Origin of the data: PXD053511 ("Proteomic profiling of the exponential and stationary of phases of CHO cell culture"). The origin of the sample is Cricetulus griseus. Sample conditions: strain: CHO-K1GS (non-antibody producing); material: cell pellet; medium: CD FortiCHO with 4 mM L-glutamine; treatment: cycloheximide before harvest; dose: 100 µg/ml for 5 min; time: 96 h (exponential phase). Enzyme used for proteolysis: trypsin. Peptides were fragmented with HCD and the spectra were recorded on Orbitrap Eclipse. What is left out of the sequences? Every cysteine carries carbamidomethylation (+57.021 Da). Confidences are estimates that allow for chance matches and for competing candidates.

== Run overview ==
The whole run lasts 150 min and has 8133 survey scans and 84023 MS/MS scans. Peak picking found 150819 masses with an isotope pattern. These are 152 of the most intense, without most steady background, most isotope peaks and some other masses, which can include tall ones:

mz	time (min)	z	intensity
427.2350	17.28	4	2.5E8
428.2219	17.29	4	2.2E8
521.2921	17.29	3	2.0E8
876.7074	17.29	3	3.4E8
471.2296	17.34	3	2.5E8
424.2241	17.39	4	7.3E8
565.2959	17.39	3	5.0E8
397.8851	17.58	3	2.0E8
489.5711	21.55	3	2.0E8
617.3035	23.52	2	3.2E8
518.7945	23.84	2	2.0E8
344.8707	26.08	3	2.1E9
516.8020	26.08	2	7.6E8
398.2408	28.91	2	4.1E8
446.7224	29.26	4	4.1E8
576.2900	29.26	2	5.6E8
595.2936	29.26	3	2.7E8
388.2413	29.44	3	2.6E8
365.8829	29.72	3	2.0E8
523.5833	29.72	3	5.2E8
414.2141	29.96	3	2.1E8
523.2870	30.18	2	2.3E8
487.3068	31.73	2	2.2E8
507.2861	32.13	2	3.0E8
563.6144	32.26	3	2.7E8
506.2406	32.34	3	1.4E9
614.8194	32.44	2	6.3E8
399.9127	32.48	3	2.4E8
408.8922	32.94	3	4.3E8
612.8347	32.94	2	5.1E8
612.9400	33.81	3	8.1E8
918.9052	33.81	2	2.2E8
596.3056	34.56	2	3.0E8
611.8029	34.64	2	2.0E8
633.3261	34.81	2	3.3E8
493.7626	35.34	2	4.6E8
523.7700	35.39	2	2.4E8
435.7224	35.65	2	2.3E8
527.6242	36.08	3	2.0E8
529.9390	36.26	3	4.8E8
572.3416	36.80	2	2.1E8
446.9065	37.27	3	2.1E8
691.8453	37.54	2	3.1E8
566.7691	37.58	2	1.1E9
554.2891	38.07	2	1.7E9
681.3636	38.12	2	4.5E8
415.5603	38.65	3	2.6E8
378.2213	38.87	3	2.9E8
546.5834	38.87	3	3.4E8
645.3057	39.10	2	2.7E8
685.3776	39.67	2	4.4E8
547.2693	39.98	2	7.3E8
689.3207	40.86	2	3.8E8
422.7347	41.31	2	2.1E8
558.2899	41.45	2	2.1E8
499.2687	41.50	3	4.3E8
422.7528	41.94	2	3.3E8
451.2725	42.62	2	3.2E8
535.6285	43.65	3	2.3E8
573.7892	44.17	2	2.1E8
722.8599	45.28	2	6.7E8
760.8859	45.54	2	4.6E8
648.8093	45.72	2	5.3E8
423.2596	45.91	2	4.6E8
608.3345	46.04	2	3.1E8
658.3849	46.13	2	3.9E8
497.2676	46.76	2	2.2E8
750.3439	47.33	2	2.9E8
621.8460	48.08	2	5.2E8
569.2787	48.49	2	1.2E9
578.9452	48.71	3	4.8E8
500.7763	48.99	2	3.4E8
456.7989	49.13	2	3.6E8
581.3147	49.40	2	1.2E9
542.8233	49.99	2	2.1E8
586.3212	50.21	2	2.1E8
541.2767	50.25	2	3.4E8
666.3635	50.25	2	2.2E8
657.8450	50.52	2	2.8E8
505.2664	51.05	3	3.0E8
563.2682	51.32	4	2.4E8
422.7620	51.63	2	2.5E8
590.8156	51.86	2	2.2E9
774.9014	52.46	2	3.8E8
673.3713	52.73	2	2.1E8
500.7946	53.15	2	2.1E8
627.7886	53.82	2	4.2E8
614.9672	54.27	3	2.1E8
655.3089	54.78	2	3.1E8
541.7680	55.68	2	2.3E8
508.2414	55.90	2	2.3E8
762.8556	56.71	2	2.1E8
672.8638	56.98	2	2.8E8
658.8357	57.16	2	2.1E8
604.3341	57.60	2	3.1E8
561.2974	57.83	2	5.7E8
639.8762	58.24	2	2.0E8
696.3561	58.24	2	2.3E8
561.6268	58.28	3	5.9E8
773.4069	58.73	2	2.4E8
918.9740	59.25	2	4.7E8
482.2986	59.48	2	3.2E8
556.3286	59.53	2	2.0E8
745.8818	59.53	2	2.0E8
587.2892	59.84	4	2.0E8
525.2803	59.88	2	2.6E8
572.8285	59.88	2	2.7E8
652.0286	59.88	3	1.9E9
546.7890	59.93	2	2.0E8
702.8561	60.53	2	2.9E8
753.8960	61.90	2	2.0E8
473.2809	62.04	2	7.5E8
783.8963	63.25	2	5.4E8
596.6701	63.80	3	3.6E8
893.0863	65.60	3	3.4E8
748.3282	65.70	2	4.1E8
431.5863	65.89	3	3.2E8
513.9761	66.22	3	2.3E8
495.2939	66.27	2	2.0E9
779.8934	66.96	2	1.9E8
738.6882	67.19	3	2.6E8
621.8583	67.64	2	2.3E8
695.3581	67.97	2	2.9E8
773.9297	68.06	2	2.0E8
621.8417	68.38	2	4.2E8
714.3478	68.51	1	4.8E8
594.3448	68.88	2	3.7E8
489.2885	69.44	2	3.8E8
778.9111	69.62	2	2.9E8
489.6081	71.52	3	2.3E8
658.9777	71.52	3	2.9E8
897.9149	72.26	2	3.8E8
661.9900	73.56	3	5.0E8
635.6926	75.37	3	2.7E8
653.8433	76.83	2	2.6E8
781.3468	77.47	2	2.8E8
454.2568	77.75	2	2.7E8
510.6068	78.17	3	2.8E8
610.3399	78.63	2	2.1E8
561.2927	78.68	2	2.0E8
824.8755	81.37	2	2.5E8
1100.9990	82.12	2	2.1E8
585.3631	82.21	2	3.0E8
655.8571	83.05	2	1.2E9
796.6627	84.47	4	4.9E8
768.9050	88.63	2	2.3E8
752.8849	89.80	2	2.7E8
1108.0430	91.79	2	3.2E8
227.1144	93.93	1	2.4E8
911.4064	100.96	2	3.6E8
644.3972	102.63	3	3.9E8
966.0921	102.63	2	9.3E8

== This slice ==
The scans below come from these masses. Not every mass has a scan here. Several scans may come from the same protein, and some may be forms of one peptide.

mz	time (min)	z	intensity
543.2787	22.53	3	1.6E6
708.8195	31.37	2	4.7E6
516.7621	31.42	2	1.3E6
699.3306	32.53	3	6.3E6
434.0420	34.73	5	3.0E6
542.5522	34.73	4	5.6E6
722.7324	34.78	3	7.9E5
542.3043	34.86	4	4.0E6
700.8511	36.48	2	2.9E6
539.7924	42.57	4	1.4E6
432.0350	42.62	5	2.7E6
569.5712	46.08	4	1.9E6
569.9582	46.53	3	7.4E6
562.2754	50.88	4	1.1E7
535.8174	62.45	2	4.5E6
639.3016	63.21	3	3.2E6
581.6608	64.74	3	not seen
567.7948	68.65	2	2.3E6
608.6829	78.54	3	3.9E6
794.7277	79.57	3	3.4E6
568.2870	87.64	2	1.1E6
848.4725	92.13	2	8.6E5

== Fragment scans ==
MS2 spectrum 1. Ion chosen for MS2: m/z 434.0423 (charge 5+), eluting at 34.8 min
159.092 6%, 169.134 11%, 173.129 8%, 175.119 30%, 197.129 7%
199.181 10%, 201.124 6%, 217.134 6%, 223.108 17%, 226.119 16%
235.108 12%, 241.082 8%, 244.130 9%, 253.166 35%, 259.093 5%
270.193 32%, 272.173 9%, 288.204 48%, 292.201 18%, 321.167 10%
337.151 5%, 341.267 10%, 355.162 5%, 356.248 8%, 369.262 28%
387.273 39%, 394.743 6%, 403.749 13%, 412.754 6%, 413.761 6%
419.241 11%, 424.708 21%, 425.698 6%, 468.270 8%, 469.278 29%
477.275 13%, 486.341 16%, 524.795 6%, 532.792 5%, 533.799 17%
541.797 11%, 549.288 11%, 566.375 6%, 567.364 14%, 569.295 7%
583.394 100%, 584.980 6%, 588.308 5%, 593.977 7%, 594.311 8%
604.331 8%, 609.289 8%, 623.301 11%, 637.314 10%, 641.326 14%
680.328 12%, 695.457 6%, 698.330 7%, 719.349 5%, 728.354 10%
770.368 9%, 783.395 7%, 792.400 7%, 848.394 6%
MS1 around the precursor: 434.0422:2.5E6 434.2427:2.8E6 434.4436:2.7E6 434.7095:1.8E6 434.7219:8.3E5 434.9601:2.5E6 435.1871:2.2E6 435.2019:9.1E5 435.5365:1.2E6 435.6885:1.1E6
Ion assignments:
583.39 → y5
288.20 → y2
387.27 → y3
253.17 → b2-17
270.19 → b2
175.12 → y1
469.28 → y8-18(2+)
369.26 → b3
292.20 → y5(2+)
533.80 → y9-18(2+)
486.34 → y4
567.36 → b5
403.75 → b7-18(2+)
477.28 → b8(2+)
541.80 → b9(2+)
169.13 → int(VP-28)
728.35 → b12(2+)
341.27 → a3
244.13 → int(DK)
468.27 → b8-18(2+)
241.08 → int(EE-18)
594.31 → b15(3+) 13C
356.25 → y6(2+)
197.13 → int(VP)
792.40 → b13(2+)
783.40 → b13-18(2+)
593.98 → b15(3+)
413.76 → y7(2+)
412.75 → b7(2+)
695.46 → b6
532.79 → b9-18(2+)
719.35 → b12-18(2+)
259.09 → int(EE)
Peptide candidates:
  IRVPTKEEEEEDKPVVIR | 99%
Source protein: Targeting protein for Xklp2 isoform X1 (Tpx2, A0A9J7G6C5)

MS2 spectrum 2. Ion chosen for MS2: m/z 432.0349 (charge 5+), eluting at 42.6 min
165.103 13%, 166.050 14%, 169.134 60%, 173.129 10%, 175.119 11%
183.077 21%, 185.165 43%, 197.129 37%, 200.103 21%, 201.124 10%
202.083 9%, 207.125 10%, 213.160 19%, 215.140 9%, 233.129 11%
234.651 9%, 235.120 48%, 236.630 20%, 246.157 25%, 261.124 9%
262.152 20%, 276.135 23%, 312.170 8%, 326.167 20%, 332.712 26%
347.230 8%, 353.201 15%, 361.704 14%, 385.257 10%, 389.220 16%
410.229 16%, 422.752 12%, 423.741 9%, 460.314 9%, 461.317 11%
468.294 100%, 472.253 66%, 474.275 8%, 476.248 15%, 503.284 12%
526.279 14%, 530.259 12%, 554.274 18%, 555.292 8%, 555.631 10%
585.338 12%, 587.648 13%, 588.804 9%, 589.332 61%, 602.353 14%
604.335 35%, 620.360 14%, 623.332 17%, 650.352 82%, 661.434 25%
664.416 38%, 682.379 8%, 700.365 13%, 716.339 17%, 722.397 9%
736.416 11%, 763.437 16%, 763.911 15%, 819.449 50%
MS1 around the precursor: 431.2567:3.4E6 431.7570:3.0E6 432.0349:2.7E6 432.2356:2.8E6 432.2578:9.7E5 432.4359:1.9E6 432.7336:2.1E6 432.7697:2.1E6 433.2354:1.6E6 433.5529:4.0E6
Ion assignments:
472.25 → y4
819.45 → y7
604.34 → y10(2+)
246.16 → y2
200.10 → b2
183.08 → b2-17
236.63 → y4(2+)
554.27 → int(PHYGV)
623.33 → int(PYKPH)
389.22 → int(PYK)
410.23 → y7(2+)
476.25 → b5-17
763.91 → y13(2+)
526.28 → int(YKPH)
361.70 → y6(2+)
587.65 → y15(3+)
585.34 → y5
175.12 → y1
736.42 → int(PYKPHI)
555.63 → y14(3+) 13C
722.40 → y6
682.38 → y12(2+)
555.29 → y14(3+)
474.28 → y8(2+)
Peptide candidates:
  AQPVPHYGVPYKPHIPEAR | 99%
Source protein: Targeting protein for Xklp2 isoform X1 (Tpx2, A0A9J7G6C5)

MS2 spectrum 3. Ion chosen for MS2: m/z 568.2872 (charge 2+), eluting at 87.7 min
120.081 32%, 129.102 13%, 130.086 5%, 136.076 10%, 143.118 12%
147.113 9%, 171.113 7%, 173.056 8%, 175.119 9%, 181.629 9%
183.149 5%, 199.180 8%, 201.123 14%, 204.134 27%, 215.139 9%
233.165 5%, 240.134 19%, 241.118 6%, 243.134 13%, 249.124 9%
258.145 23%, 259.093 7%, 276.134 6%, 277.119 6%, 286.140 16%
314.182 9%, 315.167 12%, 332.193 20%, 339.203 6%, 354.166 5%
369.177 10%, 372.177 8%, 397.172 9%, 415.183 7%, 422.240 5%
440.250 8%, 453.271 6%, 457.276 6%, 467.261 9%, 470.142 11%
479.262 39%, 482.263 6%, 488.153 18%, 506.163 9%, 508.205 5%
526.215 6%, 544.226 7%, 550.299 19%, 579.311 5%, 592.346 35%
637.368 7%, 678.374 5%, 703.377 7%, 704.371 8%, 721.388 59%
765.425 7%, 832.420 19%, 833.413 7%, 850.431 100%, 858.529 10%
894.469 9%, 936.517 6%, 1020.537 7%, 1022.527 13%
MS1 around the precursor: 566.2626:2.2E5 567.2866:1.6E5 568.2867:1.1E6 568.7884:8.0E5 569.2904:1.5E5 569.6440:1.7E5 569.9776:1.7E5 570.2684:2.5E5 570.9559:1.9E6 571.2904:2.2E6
Ion assignments:
850.43 → y7
721.39 → y6
479.26 → y4
592.35 → y5
120.08 → F immonium
204.13 → y2
258.15 → a3
332.19 → y3
832.42 → y7-18
286.14 → b3
129.10 → y1-18
243.13 → int(IE)
143.12 → int(GI-28)
315.17 → y3-17
147.11 → y1
215.14 → int(IE-28)
314.18 → y3-18
397.17 → b4-18
372.18 → int(IEE)
173.06 → b2
259.09 → int(EE)
833.41 → y7-17
1020.54 → y9
415.18 → b4
544.23 → b5
703.38 → y6-18
171.11 → int(GI)
276.13 → int(FQ)
526.22 → b5-18
482.26 → y8(2+)
354.17 → int(IEE-18)
130.09 → y1-17
Peptide candidates:
  N[Deamidated]GIEELFQGK | 99%
Source protein: Targeting protein for Xklp2 isoform X1 (Tpx2, A0A9J7G6C5)

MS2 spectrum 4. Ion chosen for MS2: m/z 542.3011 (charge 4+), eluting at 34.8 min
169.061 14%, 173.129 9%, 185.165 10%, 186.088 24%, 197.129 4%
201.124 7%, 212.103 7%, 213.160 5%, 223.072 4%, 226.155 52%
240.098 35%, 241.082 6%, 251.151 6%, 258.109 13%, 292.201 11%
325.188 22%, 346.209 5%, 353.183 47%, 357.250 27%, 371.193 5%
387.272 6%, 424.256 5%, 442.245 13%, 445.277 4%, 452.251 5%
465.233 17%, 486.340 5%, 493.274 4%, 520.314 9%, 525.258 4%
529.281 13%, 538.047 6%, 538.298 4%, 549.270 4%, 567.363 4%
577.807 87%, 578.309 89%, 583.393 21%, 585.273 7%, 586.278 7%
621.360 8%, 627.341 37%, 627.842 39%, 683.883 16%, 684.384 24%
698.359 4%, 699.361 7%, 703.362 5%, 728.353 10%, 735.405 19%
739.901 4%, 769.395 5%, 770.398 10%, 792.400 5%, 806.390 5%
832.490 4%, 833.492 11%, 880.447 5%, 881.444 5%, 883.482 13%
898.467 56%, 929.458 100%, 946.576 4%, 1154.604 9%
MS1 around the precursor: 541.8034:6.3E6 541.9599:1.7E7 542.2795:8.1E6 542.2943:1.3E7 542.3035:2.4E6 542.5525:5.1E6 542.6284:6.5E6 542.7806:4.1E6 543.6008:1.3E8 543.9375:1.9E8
Same neutral mass as scan 1, in a different charge state and at about the same time. Shared peaks include that scan's b5, b12(2+), b13(2+), y3, y4, y5 and y5(2+).
Ion assignments:
583.39 → y5
292.20 → y5(2+)
728.35 → b12(2+)
387.27 → y3
538.05 → p-17(4+)
486.34 → y4
792.40 → b13(2+)
538.30 → p-17(4+) 13C
567.36 → b5
Peptide candidates:
  IRVPTKEEEEEDKPVVIR | 90%
Source protein: Targeting protein for Xklp2 isoform X1 (Tpx2, A0A9J7G6C5)
Another precursor seems to contribute: GQYNTYPIK, 2+, precursor 542.28. Ions: b2 186.09, y3 357.25, y4 520.31, y5 621.36, y6 735.41, y7 898.47

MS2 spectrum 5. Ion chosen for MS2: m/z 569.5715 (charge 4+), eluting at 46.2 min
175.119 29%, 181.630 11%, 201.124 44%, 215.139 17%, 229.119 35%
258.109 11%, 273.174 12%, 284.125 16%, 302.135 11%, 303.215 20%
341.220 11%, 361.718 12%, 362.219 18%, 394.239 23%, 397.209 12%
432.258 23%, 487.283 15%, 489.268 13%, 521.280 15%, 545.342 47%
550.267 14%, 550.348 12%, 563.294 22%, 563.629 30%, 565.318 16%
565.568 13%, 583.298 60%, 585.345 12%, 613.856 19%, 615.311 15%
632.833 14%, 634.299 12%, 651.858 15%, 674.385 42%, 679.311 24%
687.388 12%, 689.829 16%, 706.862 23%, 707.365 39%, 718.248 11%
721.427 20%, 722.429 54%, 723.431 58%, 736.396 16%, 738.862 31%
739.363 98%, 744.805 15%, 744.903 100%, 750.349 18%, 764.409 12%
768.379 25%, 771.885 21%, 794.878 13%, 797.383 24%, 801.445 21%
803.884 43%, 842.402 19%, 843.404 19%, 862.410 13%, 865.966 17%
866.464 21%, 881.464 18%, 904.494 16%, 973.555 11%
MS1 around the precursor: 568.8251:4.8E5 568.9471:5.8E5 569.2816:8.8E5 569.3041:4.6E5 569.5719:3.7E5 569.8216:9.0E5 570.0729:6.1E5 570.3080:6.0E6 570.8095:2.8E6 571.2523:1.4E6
Ion assignments:
744.90 → b14(2+)
545.34 → y4
674.39 → y5
175.12 → y1
432.26 → y3
394.24 → y6(2+)
801.45 → b15(2+)
866.46 → b16(2+) 13C
303.22 → y2
613.86 → b12(2+)
865.97 → b16(2+)
565.32 → p-17(4+)
736.40 → b14-17(2+)
487.28 → b9(2+)
651.86 → y11(2+)
565.57 → p-17(4+) 13C
550.35 → b5
585.35 → b11(2+)
687.39 → b13(2+)
273.17 → y4(2+)
973.56 → b9
Peptide candidates:
  RPPAKPPTQPVGFDLEIEKR | 99%
Source protein: Targeting protein for Xklp2 isoform X1 (Tpx2, A0A9J7G6C5)

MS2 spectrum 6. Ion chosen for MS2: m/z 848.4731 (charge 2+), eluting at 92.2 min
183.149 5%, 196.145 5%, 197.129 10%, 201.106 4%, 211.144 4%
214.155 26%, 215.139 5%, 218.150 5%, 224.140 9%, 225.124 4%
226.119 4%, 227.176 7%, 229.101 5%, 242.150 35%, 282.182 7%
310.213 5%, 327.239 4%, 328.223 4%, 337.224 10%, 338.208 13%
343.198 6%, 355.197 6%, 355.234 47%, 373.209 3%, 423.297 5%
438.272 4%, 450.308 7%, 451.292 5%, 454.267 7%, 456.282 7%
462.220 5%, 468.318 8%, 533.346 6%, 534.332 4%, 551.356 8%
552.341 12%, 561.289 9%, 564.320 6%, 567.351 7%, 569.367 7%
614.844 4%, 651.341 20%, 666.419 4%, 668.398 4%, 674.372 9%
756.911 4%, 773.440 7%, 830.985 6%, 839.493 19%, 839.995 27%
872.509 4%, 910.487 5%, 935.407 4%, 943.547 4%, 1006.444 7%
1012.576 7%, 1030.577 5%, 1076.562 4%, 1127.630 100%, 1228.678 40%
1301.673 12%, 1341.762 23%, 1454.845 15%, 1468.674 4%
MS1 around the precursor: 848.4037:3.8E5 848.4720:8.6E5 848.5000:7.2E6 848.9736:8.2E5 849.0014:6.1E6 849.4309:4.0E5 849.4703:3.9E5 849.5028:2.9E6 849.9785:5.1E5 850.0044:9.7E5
Ion assignments:
651.34 → y11(2+)
1301.67 → y11
282.18 → b3
355.20 → y3-18
1076.56 → y9
373.21 → y3
Peptide candidates:
  ALPLPQFDTINLPEK | 90%
Source protein: Targeting protein for Xklp2 isoform X1 (Tpx2, A0A9J7G6C5)
Another precursor seems to contribute: QLLLTPSAVVIVEDAK, 2+, precursor 848.50. Ions: y2 218.15, b2 242.15, b3 355.23, y4 462.22, b4 468.32, y5 561.29, b5 569.37, b6 666.42, y6 674.37, y7 773.44, y8 872.51, y9 943.55, y10 1030.58, y11 1127.63, y12 1228.68, y13 1341.76, y14 1454.85

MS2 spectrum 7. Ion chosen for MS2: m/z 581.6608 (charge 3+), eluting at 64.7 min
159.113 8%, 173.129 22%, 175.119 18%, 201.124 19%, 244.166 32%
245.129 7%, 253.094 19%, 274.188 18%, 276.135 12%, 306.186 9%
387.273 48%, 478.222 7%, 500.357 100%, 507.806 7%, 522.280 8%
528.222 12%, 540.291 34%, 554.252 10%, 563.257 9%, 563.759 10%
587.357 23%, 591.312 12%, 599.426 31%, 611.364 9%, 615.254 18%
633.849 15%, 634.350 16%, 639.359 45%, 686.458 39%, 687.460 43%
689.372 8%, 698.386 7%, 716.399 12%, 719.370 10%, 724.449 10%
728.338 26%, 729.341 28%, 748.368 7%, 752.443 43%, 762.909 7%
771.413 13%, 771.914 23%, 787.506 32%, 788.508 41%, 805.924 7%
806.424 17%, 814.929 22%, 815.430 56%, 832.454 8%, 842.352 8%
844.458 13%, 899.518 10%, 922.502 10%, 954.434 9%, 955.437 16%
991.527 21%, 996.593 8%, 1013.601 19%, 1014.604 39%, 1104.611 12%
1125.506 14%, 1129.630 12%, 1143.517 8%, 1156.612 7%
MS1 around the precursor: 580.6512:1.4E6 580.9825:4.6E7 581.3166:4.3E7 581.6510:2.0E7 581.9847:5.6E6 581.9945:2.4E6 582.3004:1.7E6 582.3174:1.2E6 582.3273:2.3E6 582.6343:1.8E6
Ion assignments:
639.36 → b6
752.44 → b7
540.29 → b5
244.17 → y2
587.36 → y5
991.53 → y8
844.46 → y7
716.40 → y6
1104.61 → y9
899.52 → b8
724.45 → a7
611.36 → a6
522.28 → b5-18
1156.61 → b10
698.39 → y6-18
Peptide candidates:
  ARPNTVIFQEPFVPK | 99%
Source protein: Targeting protein for Xklp2 isoform X1 (Tpx2, A0A9J7G6C5)
Another precursor seems to contribute: LSFQHDPETSVLIVR, 3+, precursor 580.98. Ions: y1 175.12, b2 201.12, y2 274.19, y3 387.27, y4 500.36, y5 599.43, y6 686.46, b6 728.34, y7 787.51, b8 954.43, y9 1013.60

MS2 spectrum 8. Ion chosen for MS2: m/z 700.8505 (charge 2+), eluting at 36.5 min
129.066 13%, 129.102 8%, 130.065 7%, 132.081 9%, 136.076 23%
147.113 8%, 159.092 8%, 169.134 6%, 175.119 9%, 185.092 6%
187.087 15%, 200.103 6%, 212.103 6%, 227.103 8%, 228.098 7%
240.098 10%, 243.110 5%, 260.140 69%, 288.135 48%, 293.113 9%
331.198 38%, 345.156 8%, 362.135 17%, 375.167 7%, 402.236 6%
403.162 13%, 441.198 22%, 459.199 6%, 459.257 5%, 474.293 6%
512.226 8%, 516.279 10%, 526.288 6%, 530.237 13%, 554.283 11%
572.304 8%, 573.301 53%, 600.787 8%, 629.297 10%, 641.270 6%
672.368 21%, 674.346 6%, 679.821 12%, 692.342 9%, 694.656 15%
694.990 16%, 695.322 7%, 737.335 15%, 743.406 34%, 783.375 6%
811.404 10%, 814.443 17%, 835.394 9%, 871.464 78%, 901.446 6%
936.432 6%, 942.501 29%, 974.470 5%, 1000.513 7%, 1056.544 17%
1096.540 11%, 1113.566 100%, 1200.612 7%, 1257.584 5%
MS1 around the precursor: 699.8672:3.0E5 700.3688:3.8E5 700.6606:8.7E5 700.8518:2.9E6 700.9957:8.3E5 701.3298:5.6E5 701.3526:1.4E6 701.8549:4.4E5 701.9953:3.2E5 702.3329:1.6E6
Ion assignments:
1113.57 → y14
871.46 → y11
260.14 → a2
573.30 → y7
288.14 → b2
331.20 → y3
743.41 → y9
942.50 → y12
672.37 → y8
814.44 → y10
1056.54 → y13
129.07 → int(AG)
530.24 → b5
1096.54 → y14-17
516.28 → y6
692.34 → p-17(2+)
512.23 → b5-18
129.10 → y1-18
159.09 → W immonium
345.16 → b3
147.11 → y1
459.20 → b4
402.24 → y4
200.10 → int(AGA)
641.27 → b7-17
185.09 → int(PS)
459.26 → y5
243.11 → int(GNA)
Peptide candidates:
  TWGNAGAAVGGGAPSK | 99%
Source protein: cAMP-dependent protein kinase type II-beta regulatory subunit isoform X2 (Prkar2b, A0A9J7GYI5)
Another precursor seems to contribute: QTSGGPVDTGPEYHQELER, 3+, precursor 700.66. Ions: y1 175.12, y5 674.35, y6 811.40, y7 974.47, y10 1257.58

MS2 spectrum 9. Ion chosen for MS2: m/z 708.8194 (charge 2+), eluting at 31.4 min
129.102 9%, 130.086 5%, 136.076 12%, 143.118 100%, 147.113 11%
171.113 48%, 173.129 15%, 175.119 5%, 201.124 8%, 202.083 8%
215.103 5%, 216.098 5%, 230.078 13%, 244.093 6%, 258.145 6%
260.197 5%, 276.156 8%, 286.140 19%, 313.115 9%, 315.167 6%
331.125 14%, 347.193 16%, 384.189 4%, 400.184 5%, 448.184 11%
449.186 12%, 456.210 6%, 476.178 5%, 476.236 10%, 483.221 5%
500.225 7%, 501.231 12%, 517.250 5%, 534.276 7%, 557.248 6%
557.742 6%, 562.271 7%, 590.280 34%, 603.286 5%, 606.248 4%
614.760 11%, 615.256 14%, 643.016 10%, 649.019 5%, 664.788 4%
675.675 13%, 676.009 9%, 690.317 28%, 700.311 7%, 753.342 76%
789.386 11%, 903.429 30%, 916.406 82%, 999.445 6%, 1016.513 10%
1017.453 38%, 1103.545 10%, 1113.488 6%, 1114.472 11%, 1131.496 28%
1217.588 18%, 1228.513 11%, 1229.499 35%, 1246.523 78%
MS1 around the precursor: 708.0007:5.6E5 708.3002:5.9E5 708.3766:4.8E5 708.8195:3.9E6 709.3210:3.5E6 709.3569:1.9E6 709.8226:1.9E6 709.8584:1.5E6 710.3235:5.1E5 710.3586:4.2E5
Ion assignments:
143.12 → a2
916.41 → y7
1246.52 → y10
753.34 → y6
171.11 → b2
1017.45 → y8
1229.50 → y10-17
590.28 → y5
1131.50 → y9
286.14 → b3
347.19 → y3
331.13 → int(DNT)
615.26 → y10-17(2+)
230.08 → int(DN)
136.08 → Y immonium
501.23 → b5
1228.51 → y10-18
1114.47 → y9-17
147.11 → y1
614.76 → y10-18(2+)
476.24 → y4
313.12 → int(DNT-18)
129.10 → y1-18
276.16 → y2
202.08 → int(DN-28)
500.23 → y8-18(2+)
700.31 → p-17(2+)
244.09 → int(NE)
557.25 → y9-18(2+)
557.74 → y9-17(2+)
999.45 → y8-18
258.15 → a3
1113.49 → y9-18
483.22 → b5-18
216.10 → int(NT)
215.10 → int(VD)
400.18 → b4
130.09 → y1-17
664.79 → y11-17(2+)
Peptide candidates:
  AVDNTYYNEAEK | 99%
Source protein: Targeting protein for Xklp2 isoform X1 (Tpx2, A0A9J7G6C5)

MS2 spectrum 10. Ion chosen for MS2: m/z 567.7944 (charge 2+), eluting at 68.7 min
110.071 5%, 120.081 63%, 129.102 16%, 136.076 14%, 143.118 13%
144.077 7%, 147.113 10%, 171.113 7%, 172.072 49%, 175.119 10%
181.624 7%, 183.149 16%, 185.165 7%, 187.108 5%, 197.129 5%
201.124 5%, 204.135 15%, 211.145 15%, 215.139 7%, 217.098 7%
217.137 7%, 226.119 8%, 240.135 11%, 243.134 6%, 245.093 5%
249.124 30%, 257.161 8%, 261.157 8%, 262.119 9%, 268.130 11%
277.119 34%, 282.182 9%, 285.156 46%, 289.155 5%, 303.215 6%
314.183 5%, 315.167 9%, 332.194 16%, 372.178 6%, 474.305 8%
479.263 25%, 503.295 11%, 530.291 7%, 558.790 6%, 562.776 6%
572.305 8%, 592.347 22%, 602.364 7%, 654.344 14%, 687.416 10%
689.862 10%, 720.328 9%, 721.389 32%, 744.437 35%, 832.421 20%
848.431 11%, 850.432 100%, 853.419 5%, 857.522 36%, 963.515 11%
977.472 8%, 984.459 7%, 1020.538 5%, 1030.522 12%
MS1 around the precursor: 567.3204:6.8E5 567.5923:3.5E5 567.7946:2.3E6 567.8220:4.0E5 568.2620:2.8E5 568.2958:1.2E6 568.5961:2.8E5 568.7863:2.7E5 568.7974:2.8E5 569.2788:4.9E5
Against scan 3, this peptide measures about 0.99 Da lighter. Recurring here: scan 3's y1, y2, y3, y4, y5, y6, y7 and y9. Shifted by that mass: scan 3's b2 to 172.07, b3 to 285.16.
Ion assignments:
850.43 → y7
120.08 → F immonium
172.07 → b2
285.16 → b3
721.39 → y6
479.26 → y4
592.35 → y5
832.42 → y7-18
332.19 → y3
129.10 → y1-18
204.14 → y2
143.12 → int(GI-28)
268.13 → b3-17
963.52 → y8
147.11 → y1
315.17 → y3-17
257.16 → a3
171.11 → int(GI)
144.08 → a2
215.14 → int(IE-28)
372.18 → int(IEE)
558.79 → p-18(2+)
243.13 → int(IE)
1020.54 → y9
187.11 → y2-17
314.18 → y3-18
Peptide candidates:
  NGIEELFQGK | 99%
Source protein: Targeting protein for Xklp2 isoform X1 (Tpx2, A0A9J7G6C5)

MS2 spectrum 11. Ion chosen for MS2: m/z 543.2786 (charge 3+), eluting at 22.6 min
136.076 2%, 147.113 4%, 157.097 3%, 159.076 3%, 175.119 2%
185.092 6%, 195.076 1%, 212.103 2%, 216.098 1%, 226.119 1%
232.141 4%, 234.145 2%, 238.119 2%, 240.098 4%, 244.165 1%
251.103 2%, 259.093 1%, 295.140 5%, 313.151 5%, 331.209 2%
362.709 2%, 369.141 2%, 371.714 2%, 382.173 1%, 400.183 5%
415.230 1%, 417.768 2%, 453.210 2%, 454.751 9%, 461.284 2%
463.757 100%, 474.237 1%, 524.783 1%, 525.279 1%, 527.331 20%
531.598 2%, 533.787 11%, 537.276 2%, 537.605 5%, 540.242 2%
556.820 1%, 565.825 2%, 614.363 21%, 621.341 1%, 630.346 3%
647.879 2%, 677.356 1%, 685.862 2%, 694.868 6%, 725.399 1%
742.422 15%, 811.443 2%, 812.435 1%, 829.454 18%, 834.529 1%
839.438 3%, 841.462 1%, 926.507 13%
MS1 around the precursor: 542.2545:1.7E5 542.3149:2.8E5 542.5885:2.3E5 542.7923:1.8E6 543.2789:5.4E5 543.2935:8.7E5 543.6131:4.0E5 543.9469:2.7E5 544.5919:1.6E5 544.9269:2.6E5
Ion assignments:
694.87 → y11(2+)
537.61 → p-17(3+)
240.10 → b2
147.11 → y1
630.35 → y10(2+)
537.28 → p-18(3+)
685.86 → y11-18(2+)
565.83 → y9(2+)
212.10 → a2
369.14 → b3
556.82 → y9-18(2+)
621.34 → y10-18(2+)
Peptide candidates:
  [Gln->pyro-Glu]-QQEEEQKKEELVK | 90%
Source protein: Targeting protein for Xklp2 isoform X1 (Tpx2, A0A9J7G6C5)
Another precursor seems to contribute: GTPSQSPVVGR, 2+, precursor 542.79. Ions: b2 159.08, y1 175.12, y2 232.14, y3 331.21, y5 527.33, y6 614.36, y7 742.42, y8 829.45, y9 926.51

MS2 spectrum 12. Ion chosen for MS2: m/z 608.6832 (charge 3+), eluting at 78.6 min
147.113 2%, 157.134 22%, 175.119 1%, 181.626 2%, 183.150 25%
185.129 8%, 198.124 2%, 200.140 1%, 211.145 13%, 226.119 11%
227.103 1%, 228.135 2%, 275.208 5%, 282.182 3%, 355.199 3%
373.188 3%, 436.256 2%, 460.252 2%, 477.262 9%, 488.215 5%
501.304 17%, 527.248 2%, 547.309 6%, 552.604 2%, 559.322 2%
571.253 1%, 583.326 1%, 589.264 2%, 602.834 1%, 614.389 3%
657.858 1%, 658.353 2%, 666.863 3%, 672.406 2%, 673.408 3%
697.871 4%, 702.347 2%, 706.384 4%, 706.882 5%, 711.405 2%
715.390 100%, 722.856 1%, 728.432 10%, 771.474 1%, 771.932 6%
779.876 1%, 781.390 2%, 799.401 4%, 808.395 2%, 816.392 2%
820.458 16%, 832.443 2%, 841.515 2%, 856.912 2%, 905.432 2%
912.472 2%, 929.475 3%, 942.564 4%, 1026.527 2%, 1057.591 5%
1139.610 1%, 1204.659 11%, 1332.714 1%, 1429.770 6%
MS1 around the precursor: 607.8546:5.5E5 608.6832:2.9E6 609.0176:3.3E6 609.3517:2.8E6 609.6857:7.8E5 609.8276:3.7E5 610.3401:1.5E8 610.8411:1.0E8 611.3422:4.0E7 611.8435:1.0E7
Compared with scan 6, this peptide measures about 128.10 Da heavier. Recurring here: scan 6's b3. Shifted by that mass, divided by the ion's charge: that scan's y3 to 501.30 (y4 here), y9 to 1204.66 (y10 here), y11 to 1429.77 (y12 here), y11(2+) to 715.39 (y12(2+) here).
Ion assignments:
715.39 → y12(2+)
183.15 → int(LP-28)
157.13 → a2
501.30 → y4
820.46 → y14(2+)
211.15 → int(LP)
1204.66 → y10
226.12 → int(PQ)
728.43 → y6
185.13 → b2
771.93 → y13(2+)
1429.77 → y12
547.31 → y14(3+)
1057.59 → y9
275.21 → y2
488.22 → int(PQFD)
706.88 → y12-17(2+)
942.56 → y8
706.38 → y12-18(2+)
355.20 → int(PEK)
614.39 → y5
666.86 → y11(2+)
282.18 → b3
373.19 → int(PQF)
658.35 → y11-17(2+)
841.52 → y7
147.11 → y1
228.14 → int(IN)
589.26 → int(PQFDT)
711.41 → y6-17
198.12 → int(PQ-28)
436.26 → int(PLPQ)
702.35 → int(PQFDTI)
227.10 → int(PE)
602.83 → y10(2+)
1332.71 → y11
200.14 → int(IN-28)
583.33 → int(PLPQF)
657.86 → y11-18(2+)
Peptide candidates:
  ALPLPQFDTINLPEKK | 99%
Source protein: Targeting protein for Xklp2 isoform X1 (Tpx2, A0A9J7G6C5)

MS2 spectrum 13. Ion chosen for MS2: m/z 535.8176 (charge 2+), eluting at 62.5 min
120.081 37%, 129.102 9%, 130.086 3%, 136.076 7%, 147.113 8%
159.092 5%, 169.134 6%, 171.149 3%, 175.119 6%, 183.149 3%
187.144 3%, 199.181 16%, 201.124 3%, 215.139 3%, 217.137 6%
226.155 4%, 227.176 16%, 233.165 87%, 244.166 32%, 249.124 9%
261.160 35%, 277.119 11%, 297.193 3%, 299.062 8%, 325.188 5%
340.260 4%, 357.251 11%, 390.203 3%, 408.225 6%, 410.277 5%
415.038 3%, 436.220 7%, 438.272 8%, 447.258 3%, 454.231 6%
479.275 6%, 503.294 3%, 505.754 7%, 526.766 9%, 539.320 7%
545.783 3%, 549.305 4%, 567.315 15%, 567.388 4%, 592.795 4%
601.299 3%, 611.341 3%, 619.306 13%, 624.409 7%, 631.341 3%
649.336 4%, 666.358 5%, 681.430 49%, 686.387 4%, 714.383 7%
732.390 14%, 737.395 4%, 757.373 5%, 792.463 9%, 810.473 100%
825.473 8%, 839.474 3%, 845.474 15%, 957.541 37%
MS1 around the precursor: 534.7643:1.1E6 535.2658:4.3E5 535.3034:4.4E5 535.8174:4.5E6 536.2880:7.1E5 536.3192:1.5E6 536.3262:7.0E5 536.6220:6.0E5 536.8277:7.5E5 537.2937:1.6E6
Ion assignments:
810.47 → y8
233.17 → a2
681.43 → y7
957.54 → y9
120.08 → F immonium
261.16 → b2
244.17 → y2
199.18 → int(IL-28)
227.18 → int(IL)
277.12 → int(FE)
357.25 → y3
249.12 → int(FE-28)
792.46 → y8-18
129.10 → y1-18
147.11 → y1
714.38 → b7
624.41 → y6
479.28 → y9(2+)
325.19 → int(GGPI)
226.16 → y2-18
567.39 → y5
686.39 → a7
390.20 → b3
130.09 → y1-17
601.30 → b6
Peptide candidates:
  IFEGGPILPK | 99%
Source protein: Targeting protein for Xklp2 isoform X1 (Tpx2, A0A9J7G6C5)

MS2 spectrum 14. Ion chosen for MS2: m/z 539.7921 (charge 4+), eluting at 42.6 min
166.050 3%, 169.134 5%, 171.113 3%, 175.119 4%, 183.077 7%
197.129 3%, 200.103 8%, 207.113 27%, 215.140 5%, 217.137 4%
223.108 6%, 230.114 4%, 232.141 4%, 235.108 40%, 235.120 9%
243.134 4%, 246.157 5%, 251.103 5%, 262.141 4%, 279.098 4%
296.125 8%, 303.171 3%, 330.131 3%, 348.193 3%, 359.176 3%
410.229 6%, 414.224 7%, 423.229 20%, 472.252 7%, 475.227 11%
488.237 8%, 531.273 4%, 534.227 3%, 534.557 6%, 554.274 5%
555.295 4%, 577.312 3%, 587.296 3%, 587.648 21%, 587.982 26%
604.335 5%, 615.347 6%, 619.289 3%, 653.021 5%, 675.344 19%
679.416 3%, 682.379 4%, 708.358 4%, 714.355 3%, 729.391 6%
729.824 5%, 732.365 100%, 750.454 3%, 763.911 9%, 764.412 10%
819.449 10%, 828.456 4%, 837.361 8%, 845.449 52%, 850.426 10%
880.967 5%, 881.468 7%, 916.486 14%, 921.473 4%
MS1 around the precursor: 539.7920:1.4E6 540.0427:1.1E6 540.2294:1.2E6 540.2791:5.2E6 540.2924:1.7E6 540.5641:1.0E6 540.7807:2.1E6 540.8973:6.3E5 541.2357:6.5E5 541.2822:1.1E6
The same neutral mass as scan 2, at another charge and at about the same time. Shared peaks include that scan's y4, y7, y7(2+), y10(2+), y12(2+), y13(2+), y14(3+) and y15(3+).
Ion assignments:
587.98 → y15(3+) 13C
587.65 → y15(3+)
764.41 → y13(2+) 13C
819.45 → y7
850.43 → b8
763.91 → y13(2+)
200.10 → b2
881.47 → y15(2+) 13C
183.08 → b2-17
472.25 → y4
410.23 → y7(2+)
880.97 → y15(2+)
653.02 → y17(3+)
604.34 → y10(2+)
246.16 → y2
555.30 → y14(3+)
682.38 → y12(2+)
175.12 → y1
Peptide candidates:
  AQPVPHYGVPYKPHIPEAR | 99%
Source protein: Targeting protein for Xklp2 isoform X1 (Tpx2, A0A9J7G6C5)
Another precursor seems to contribute: YAIGSLNEGR, 2+, precursor 540.28. Ions: y2 232.14, b2 235.11, b3 348.19, y4 475.23, y6 675.34, y7 732.37, y8 845.45, y9 916.49

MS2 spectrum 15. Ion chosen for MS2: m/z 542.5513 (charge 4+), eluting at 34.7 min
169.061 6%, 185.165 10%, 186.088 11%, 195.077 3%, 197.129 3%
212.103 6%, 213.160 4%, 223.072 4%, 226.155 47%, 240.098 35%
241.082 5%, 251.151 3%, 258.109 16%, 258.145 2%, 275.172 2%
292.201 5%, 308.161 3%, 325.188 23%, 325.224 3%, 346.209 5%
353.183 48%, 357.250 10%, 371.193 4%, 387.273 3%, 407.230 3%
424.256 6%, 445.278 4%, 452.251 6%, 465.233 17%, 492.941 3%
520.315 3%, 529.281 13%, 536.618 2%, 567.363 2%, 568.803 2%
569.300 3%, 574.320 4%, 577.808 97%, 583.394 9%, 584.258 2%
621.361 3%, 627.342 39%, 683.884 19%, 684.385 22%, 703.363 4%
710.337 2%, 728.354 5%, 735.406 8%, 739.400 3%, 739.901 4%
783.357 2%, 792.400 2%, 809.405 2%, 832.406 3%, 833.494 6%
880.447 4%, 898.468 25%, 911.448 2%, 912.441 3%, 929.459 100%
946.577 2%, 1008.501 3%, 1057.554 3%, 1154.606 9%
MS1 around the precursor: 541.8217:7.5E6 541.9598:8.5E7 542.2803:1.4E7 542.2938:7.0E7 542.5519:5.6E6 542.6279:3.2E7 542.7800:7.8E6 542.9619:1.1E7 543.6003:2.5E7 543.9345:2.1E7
Ion assignments:
583.39 → y5
292.20 → y5(2+)
728.35 → b12(2+)
387.27 → y3
567.36 → b5
792.40 → b13(2+)
Peptide candidates:
  IRVPTKEEEEEDKPVVIR as its M+1 isotope | 30%
Source protein: Targeting protein for Xklp2 isoform X1 (Tpx2, A0A9J7G6C5), if the peptide is right

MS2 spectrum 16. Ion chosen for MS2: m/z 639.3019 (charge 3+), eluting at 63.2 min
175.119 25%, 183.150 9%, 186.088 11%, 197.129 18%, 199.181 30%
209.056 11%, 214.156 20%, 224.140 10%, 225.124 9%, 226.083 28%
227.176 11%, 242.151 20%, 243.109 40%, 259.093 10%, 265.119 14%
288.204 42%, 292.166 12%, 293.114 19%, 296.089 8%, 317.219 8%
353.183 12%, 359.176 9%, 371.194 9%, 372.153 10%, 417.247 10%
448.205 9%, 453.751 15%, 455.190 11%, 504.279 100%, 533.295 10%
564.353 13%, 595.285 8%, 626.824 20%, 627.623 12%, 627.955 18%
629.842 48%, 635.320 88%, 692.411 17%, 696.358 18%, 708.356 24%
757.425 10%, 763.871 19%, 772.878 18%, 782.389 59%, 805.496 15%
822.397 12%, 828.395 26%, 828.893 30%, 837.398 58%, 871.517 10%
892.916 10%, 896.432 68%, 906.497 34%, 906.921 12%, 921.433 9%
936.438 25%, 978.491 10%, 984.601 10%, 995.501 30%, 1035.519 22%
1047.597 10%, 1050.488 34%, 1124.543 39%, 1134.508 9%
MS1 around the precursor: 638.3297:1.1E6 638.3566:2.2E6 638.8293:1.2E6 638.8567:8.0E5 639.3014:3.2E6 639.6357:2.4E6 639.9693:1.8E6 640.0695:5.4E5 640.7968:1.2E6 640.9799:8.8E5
Ion assignments:
504.28 → y4
635.32 → y5
896.43 → y7
782.39 → y6
837.40 → y13(2+)
288.20 → y2
243.11 → b2
1124.54 → y9
995.50 → y8
828.89 → y13-18(2+) 13C
226.08 → b2-17
828.40 → y13-18(2+)
175.12 → y1
708.36 → y11(2+)
626.82 → y10(2+)
293.11 → int(EY)
763.87 → y12-18(2+)
772.88 → y12(2+)
265.12 → int(EY-28)
292.17 → int(YK)
259.09 → int(EE)
417.25 → y3
892.92 → y14-17(2+)
372.15 → b3
1134.51 → b9
Peptide candidates:
  NQEEYKEVNFMSELR | 99%
Source protein: Targeting protein for Xklp2 isoform X1 (Tpx2, A0A9J7G6C5)

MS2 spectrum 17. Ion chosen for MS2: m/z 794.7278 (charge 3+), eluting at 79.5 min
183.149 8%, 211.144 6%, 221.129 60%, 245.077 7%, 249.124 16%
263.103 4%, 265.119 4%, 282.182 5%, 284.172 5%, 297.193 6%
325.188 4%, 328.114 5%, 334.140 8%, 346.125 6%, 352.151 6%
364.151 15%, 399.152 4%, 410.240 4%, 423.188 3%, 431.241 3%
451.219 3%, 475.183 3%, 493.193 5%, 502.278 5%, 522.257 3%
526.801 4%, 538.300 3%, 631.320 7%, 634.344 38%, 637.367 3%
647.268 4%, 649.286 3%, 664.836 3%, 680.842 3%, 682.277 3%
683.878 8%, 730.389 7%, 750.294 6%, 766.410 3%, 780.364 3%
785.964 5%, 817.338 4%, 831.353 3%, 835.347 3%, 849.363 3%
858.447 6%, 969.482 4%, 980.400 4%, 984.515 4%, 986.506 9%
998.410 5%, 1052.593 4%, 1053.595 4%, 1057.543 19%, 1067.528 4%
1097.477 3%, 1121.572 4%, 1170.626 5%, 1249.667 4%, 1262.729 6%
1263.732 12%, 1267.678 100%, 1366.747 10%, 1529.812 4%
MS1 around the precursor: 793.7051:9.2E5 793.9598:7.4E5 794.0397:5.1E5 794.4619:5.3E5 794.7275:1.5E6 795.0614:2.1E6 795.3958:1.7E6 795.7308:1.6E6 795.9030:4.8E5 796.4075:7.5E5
Ion assignments:
1267.68 → y11
221.13 → a2
634.34 → y11(2+)
1057.54 → y9
249.12 → b2
364.15 → b3
1366.75 → y12
986.51 → y8
334.14 → int(STY-18)
183.15 → int(PI-28)
683.88 → y12(2+)
730.39 → y6
245.08 → int(DE)
631.32 → y5
858.45 → y7
352.15 → int(STY)
346.13 → int(DET)
211.14 → int(PI)
1170.63 → y10
493.19 → b4
284.17 → y2
328.11 → int(DET-18)
502.28 → y4
282.18 → int(PIA)
998.41 → b9-18
647.27 → b6-18
969.48 → y8-17
1249.67 → y11-18
1529.81 → y13
265.12 → int(TY)
410.24 → int(PIAQ)
263.10 → int(FD)
1067.53 → y19(2+)
451.22 → int(STYV)
431.24 → y3
835.35 → b8-18
538.30 → int(PIAQQ)
423.19 → int(ASTY)
475.18 → b4-18
1097.48 → b10-18
637.37 → int(PIAQQV)
Peptide candidates:
  TFDETASTYVPIAQQVEAFHK | 99%
Source protein: Targeting protein for Xklp2 isoform X1 (Tpx2, A0A9J7G6C5)

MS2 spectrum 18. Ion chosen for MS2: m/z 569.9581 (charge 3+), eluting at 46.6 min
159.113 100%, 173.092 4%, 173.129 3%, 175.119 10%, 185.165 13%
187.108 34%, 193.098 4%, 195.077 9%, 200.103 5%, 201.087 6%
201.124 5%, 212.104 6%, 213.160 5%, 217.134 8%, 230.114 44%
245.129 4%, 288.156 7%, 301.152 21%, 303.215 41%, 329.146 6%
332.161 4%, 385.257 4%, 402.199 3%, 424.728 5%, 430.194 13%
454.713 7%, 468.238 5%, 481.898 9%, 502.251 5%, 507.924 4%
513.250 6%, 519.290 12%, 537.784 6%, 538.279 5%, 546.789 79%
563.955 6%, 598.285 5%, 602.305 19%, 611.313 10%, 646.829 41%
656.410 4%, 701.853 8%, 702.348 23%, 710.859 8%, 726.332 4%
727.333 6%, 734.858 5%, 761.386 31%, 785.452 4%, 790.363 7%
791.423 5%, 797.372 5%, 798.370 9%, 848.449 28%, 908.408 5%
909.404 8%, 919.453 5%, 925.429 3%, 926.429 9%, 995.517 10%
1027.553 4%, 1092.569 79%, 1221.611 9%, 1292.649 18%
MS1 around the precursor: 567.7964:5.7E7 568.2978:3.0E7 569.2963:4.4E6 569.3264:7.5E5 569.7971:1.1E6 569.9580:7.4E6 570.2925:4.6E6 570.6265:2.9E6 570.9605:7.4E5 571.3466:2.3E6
Ion assignments:
159.11 → a2
546.79 → y9(2+)
1092.57 → y9
230.11 → int(TQ)
646.83 → y11(2+)
303.22 → y2
187.11 → b2
761.39 → y13(2+)
848.45 → y7
702.35 → y12-17(2+)
301.15 → int(TQA)
602.31 → y10-18(2+)
1292.65 → y11
430.19 → int(TQAE)
519.29 → y4
611.31 → y10(2+)
175.12 → y1
995.52 → y8
1221.61 → y10
701.85 → y12-18(2+)
217.13 → int(PF-28)
710.86 → y12(2+)
288.16 → b3
563.96 → p-18(3+)
212.10 → int(TQ-18)
537.78 → y9-18(2+)
329.15 → int(QAE)
201.09 → int(AE)
538.28 → y9-17(2+)
424.73 → y7(2+)
200.10 → int(QA)
598.29 → b6-18
201.12 → int(VT)
245.13 → int(PF)
173.09 → int(AE-28)
507.92 → y13(3+)
332.16 → int(PFS)
173.13 → int(VT-28)
Peptide candidates:
  SVTQAEPFSLETDKR | 99%
Source protein: Targeting protein for Xklp2 isoform X1 (Tpx2, A0A9J7G6C5)

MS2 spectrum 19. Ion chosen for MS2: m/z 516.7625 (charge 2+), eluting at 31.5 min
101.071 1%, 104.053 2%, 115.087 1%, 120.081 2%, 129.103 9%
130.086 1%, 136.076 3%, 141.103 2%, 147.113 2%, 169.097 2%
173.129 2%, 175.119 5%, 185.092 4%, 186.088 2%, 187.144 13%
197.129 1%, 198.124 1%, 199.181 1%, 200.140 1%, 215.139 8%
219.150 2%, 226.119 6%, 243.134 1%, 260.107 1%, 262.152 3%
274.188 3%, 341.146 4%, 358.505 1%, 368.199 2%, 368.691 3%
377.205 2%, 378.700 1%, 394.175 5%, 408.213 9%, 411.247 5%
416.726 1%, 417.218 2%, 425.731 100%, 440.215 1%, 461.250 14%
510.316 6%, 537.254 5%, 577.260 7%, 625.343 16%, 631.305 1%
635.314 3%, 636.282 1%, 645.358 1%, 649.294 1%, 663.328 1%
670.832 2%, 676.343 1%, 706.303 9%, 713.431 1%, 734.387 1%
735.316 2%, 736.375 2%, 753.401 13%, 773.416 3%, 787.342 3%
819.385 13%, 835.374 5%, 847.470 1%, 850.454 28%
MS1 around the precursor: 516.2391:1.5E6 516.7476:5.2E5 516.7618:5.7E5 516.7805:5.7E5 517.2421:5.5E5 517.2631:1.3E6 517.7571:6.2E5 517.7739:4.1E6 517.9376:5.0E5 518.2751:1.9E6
Ion assignments:
175.12 → y1
773.42 → y6
274.19 → y2
104.05 → M immonium
101.07 → Q immonium
645.36 → y5
260.11 → b2
378.70 → y6-17(2+)
Peptide candidates:
  MQQLEEVR | 45%
Source protein: Targeting protein for Xklp2 isoform X1 (Tpx2, A0A9J7G6C5), if the peptide is right

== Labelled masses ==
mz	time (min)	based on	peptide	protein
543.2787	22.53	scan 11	[Gln->pyro-Glu]-QQEEEQKKEELVK	Tpx2
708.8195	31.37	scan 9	AVDNTYYNEAEK	Tpx2
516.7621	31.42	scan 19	MQQLEEVR (only a guess)	Tpx2, if the peptide is right
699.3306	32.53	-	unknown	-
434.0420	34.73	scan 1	IRVPTKEEEEEDKPVVIR	Tpx2
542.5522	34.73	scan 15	IRVPTKEEEEEDKPVVIR as its M+1 isotope (only a guess)	Tpx2, if the peptide is right
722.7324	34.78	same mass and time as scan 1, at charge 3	IRVPTKEEEEEDKPVVIR	Tpx2
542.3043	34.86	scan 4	IRVPTKEEEEEDKPVVIR	Tpx2
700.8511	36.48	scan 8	TWGNAGAAVGGGAPSK	Prkar2b
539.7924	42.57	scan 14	AQPVPHYGVPYKPHIPEAR	Tpx2
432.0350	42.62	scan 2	AQPVPHYGVPYKPHIPEAR	Tpx2
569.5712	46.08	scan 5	RPPAKPPTQPVGFDLEIEKR	Tpx2
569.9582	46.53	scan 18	SVTQAEPFSLETDKR	Tpx2
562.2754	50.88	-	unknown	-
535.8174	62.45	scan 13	IFEGGPILPK	Tpx2
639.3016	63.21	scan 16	NQEEYKEVNFMSELR	Tpx2
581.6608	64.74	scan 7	ARPNTVIFQEPFVPK	Tpx2
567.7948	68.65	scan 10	NGIEELFQGK	Tpx2
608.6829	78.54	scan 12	ALPLPQFDTINLPEKK	Tpx2
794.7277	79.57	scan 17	TFDETASTYVPIAQQVEAFHK	Tpx2
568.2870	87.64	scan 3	N[Deamidated]GIEELFQGK	Tpx2
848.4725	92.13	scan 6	ALPLPQFDTINLPEK	Tpx2

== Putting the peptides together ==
- Scans 1, 2, 3, 4, 5, 6, 7, 9, 10, 11, 12, 13, 14, 16, 17 and 18: 13 peptides of Targeting protein for Xklp2 isoform X1 (Tpx2, A0A9J7G6C5). These scans cover residues 49-58, 76-87, 274-288, 320-340, 413-442, 497-533, 570-585, 588-602, 629-643 and 696-708 of its 748 residues. Scans 15 and 19 may belong here too.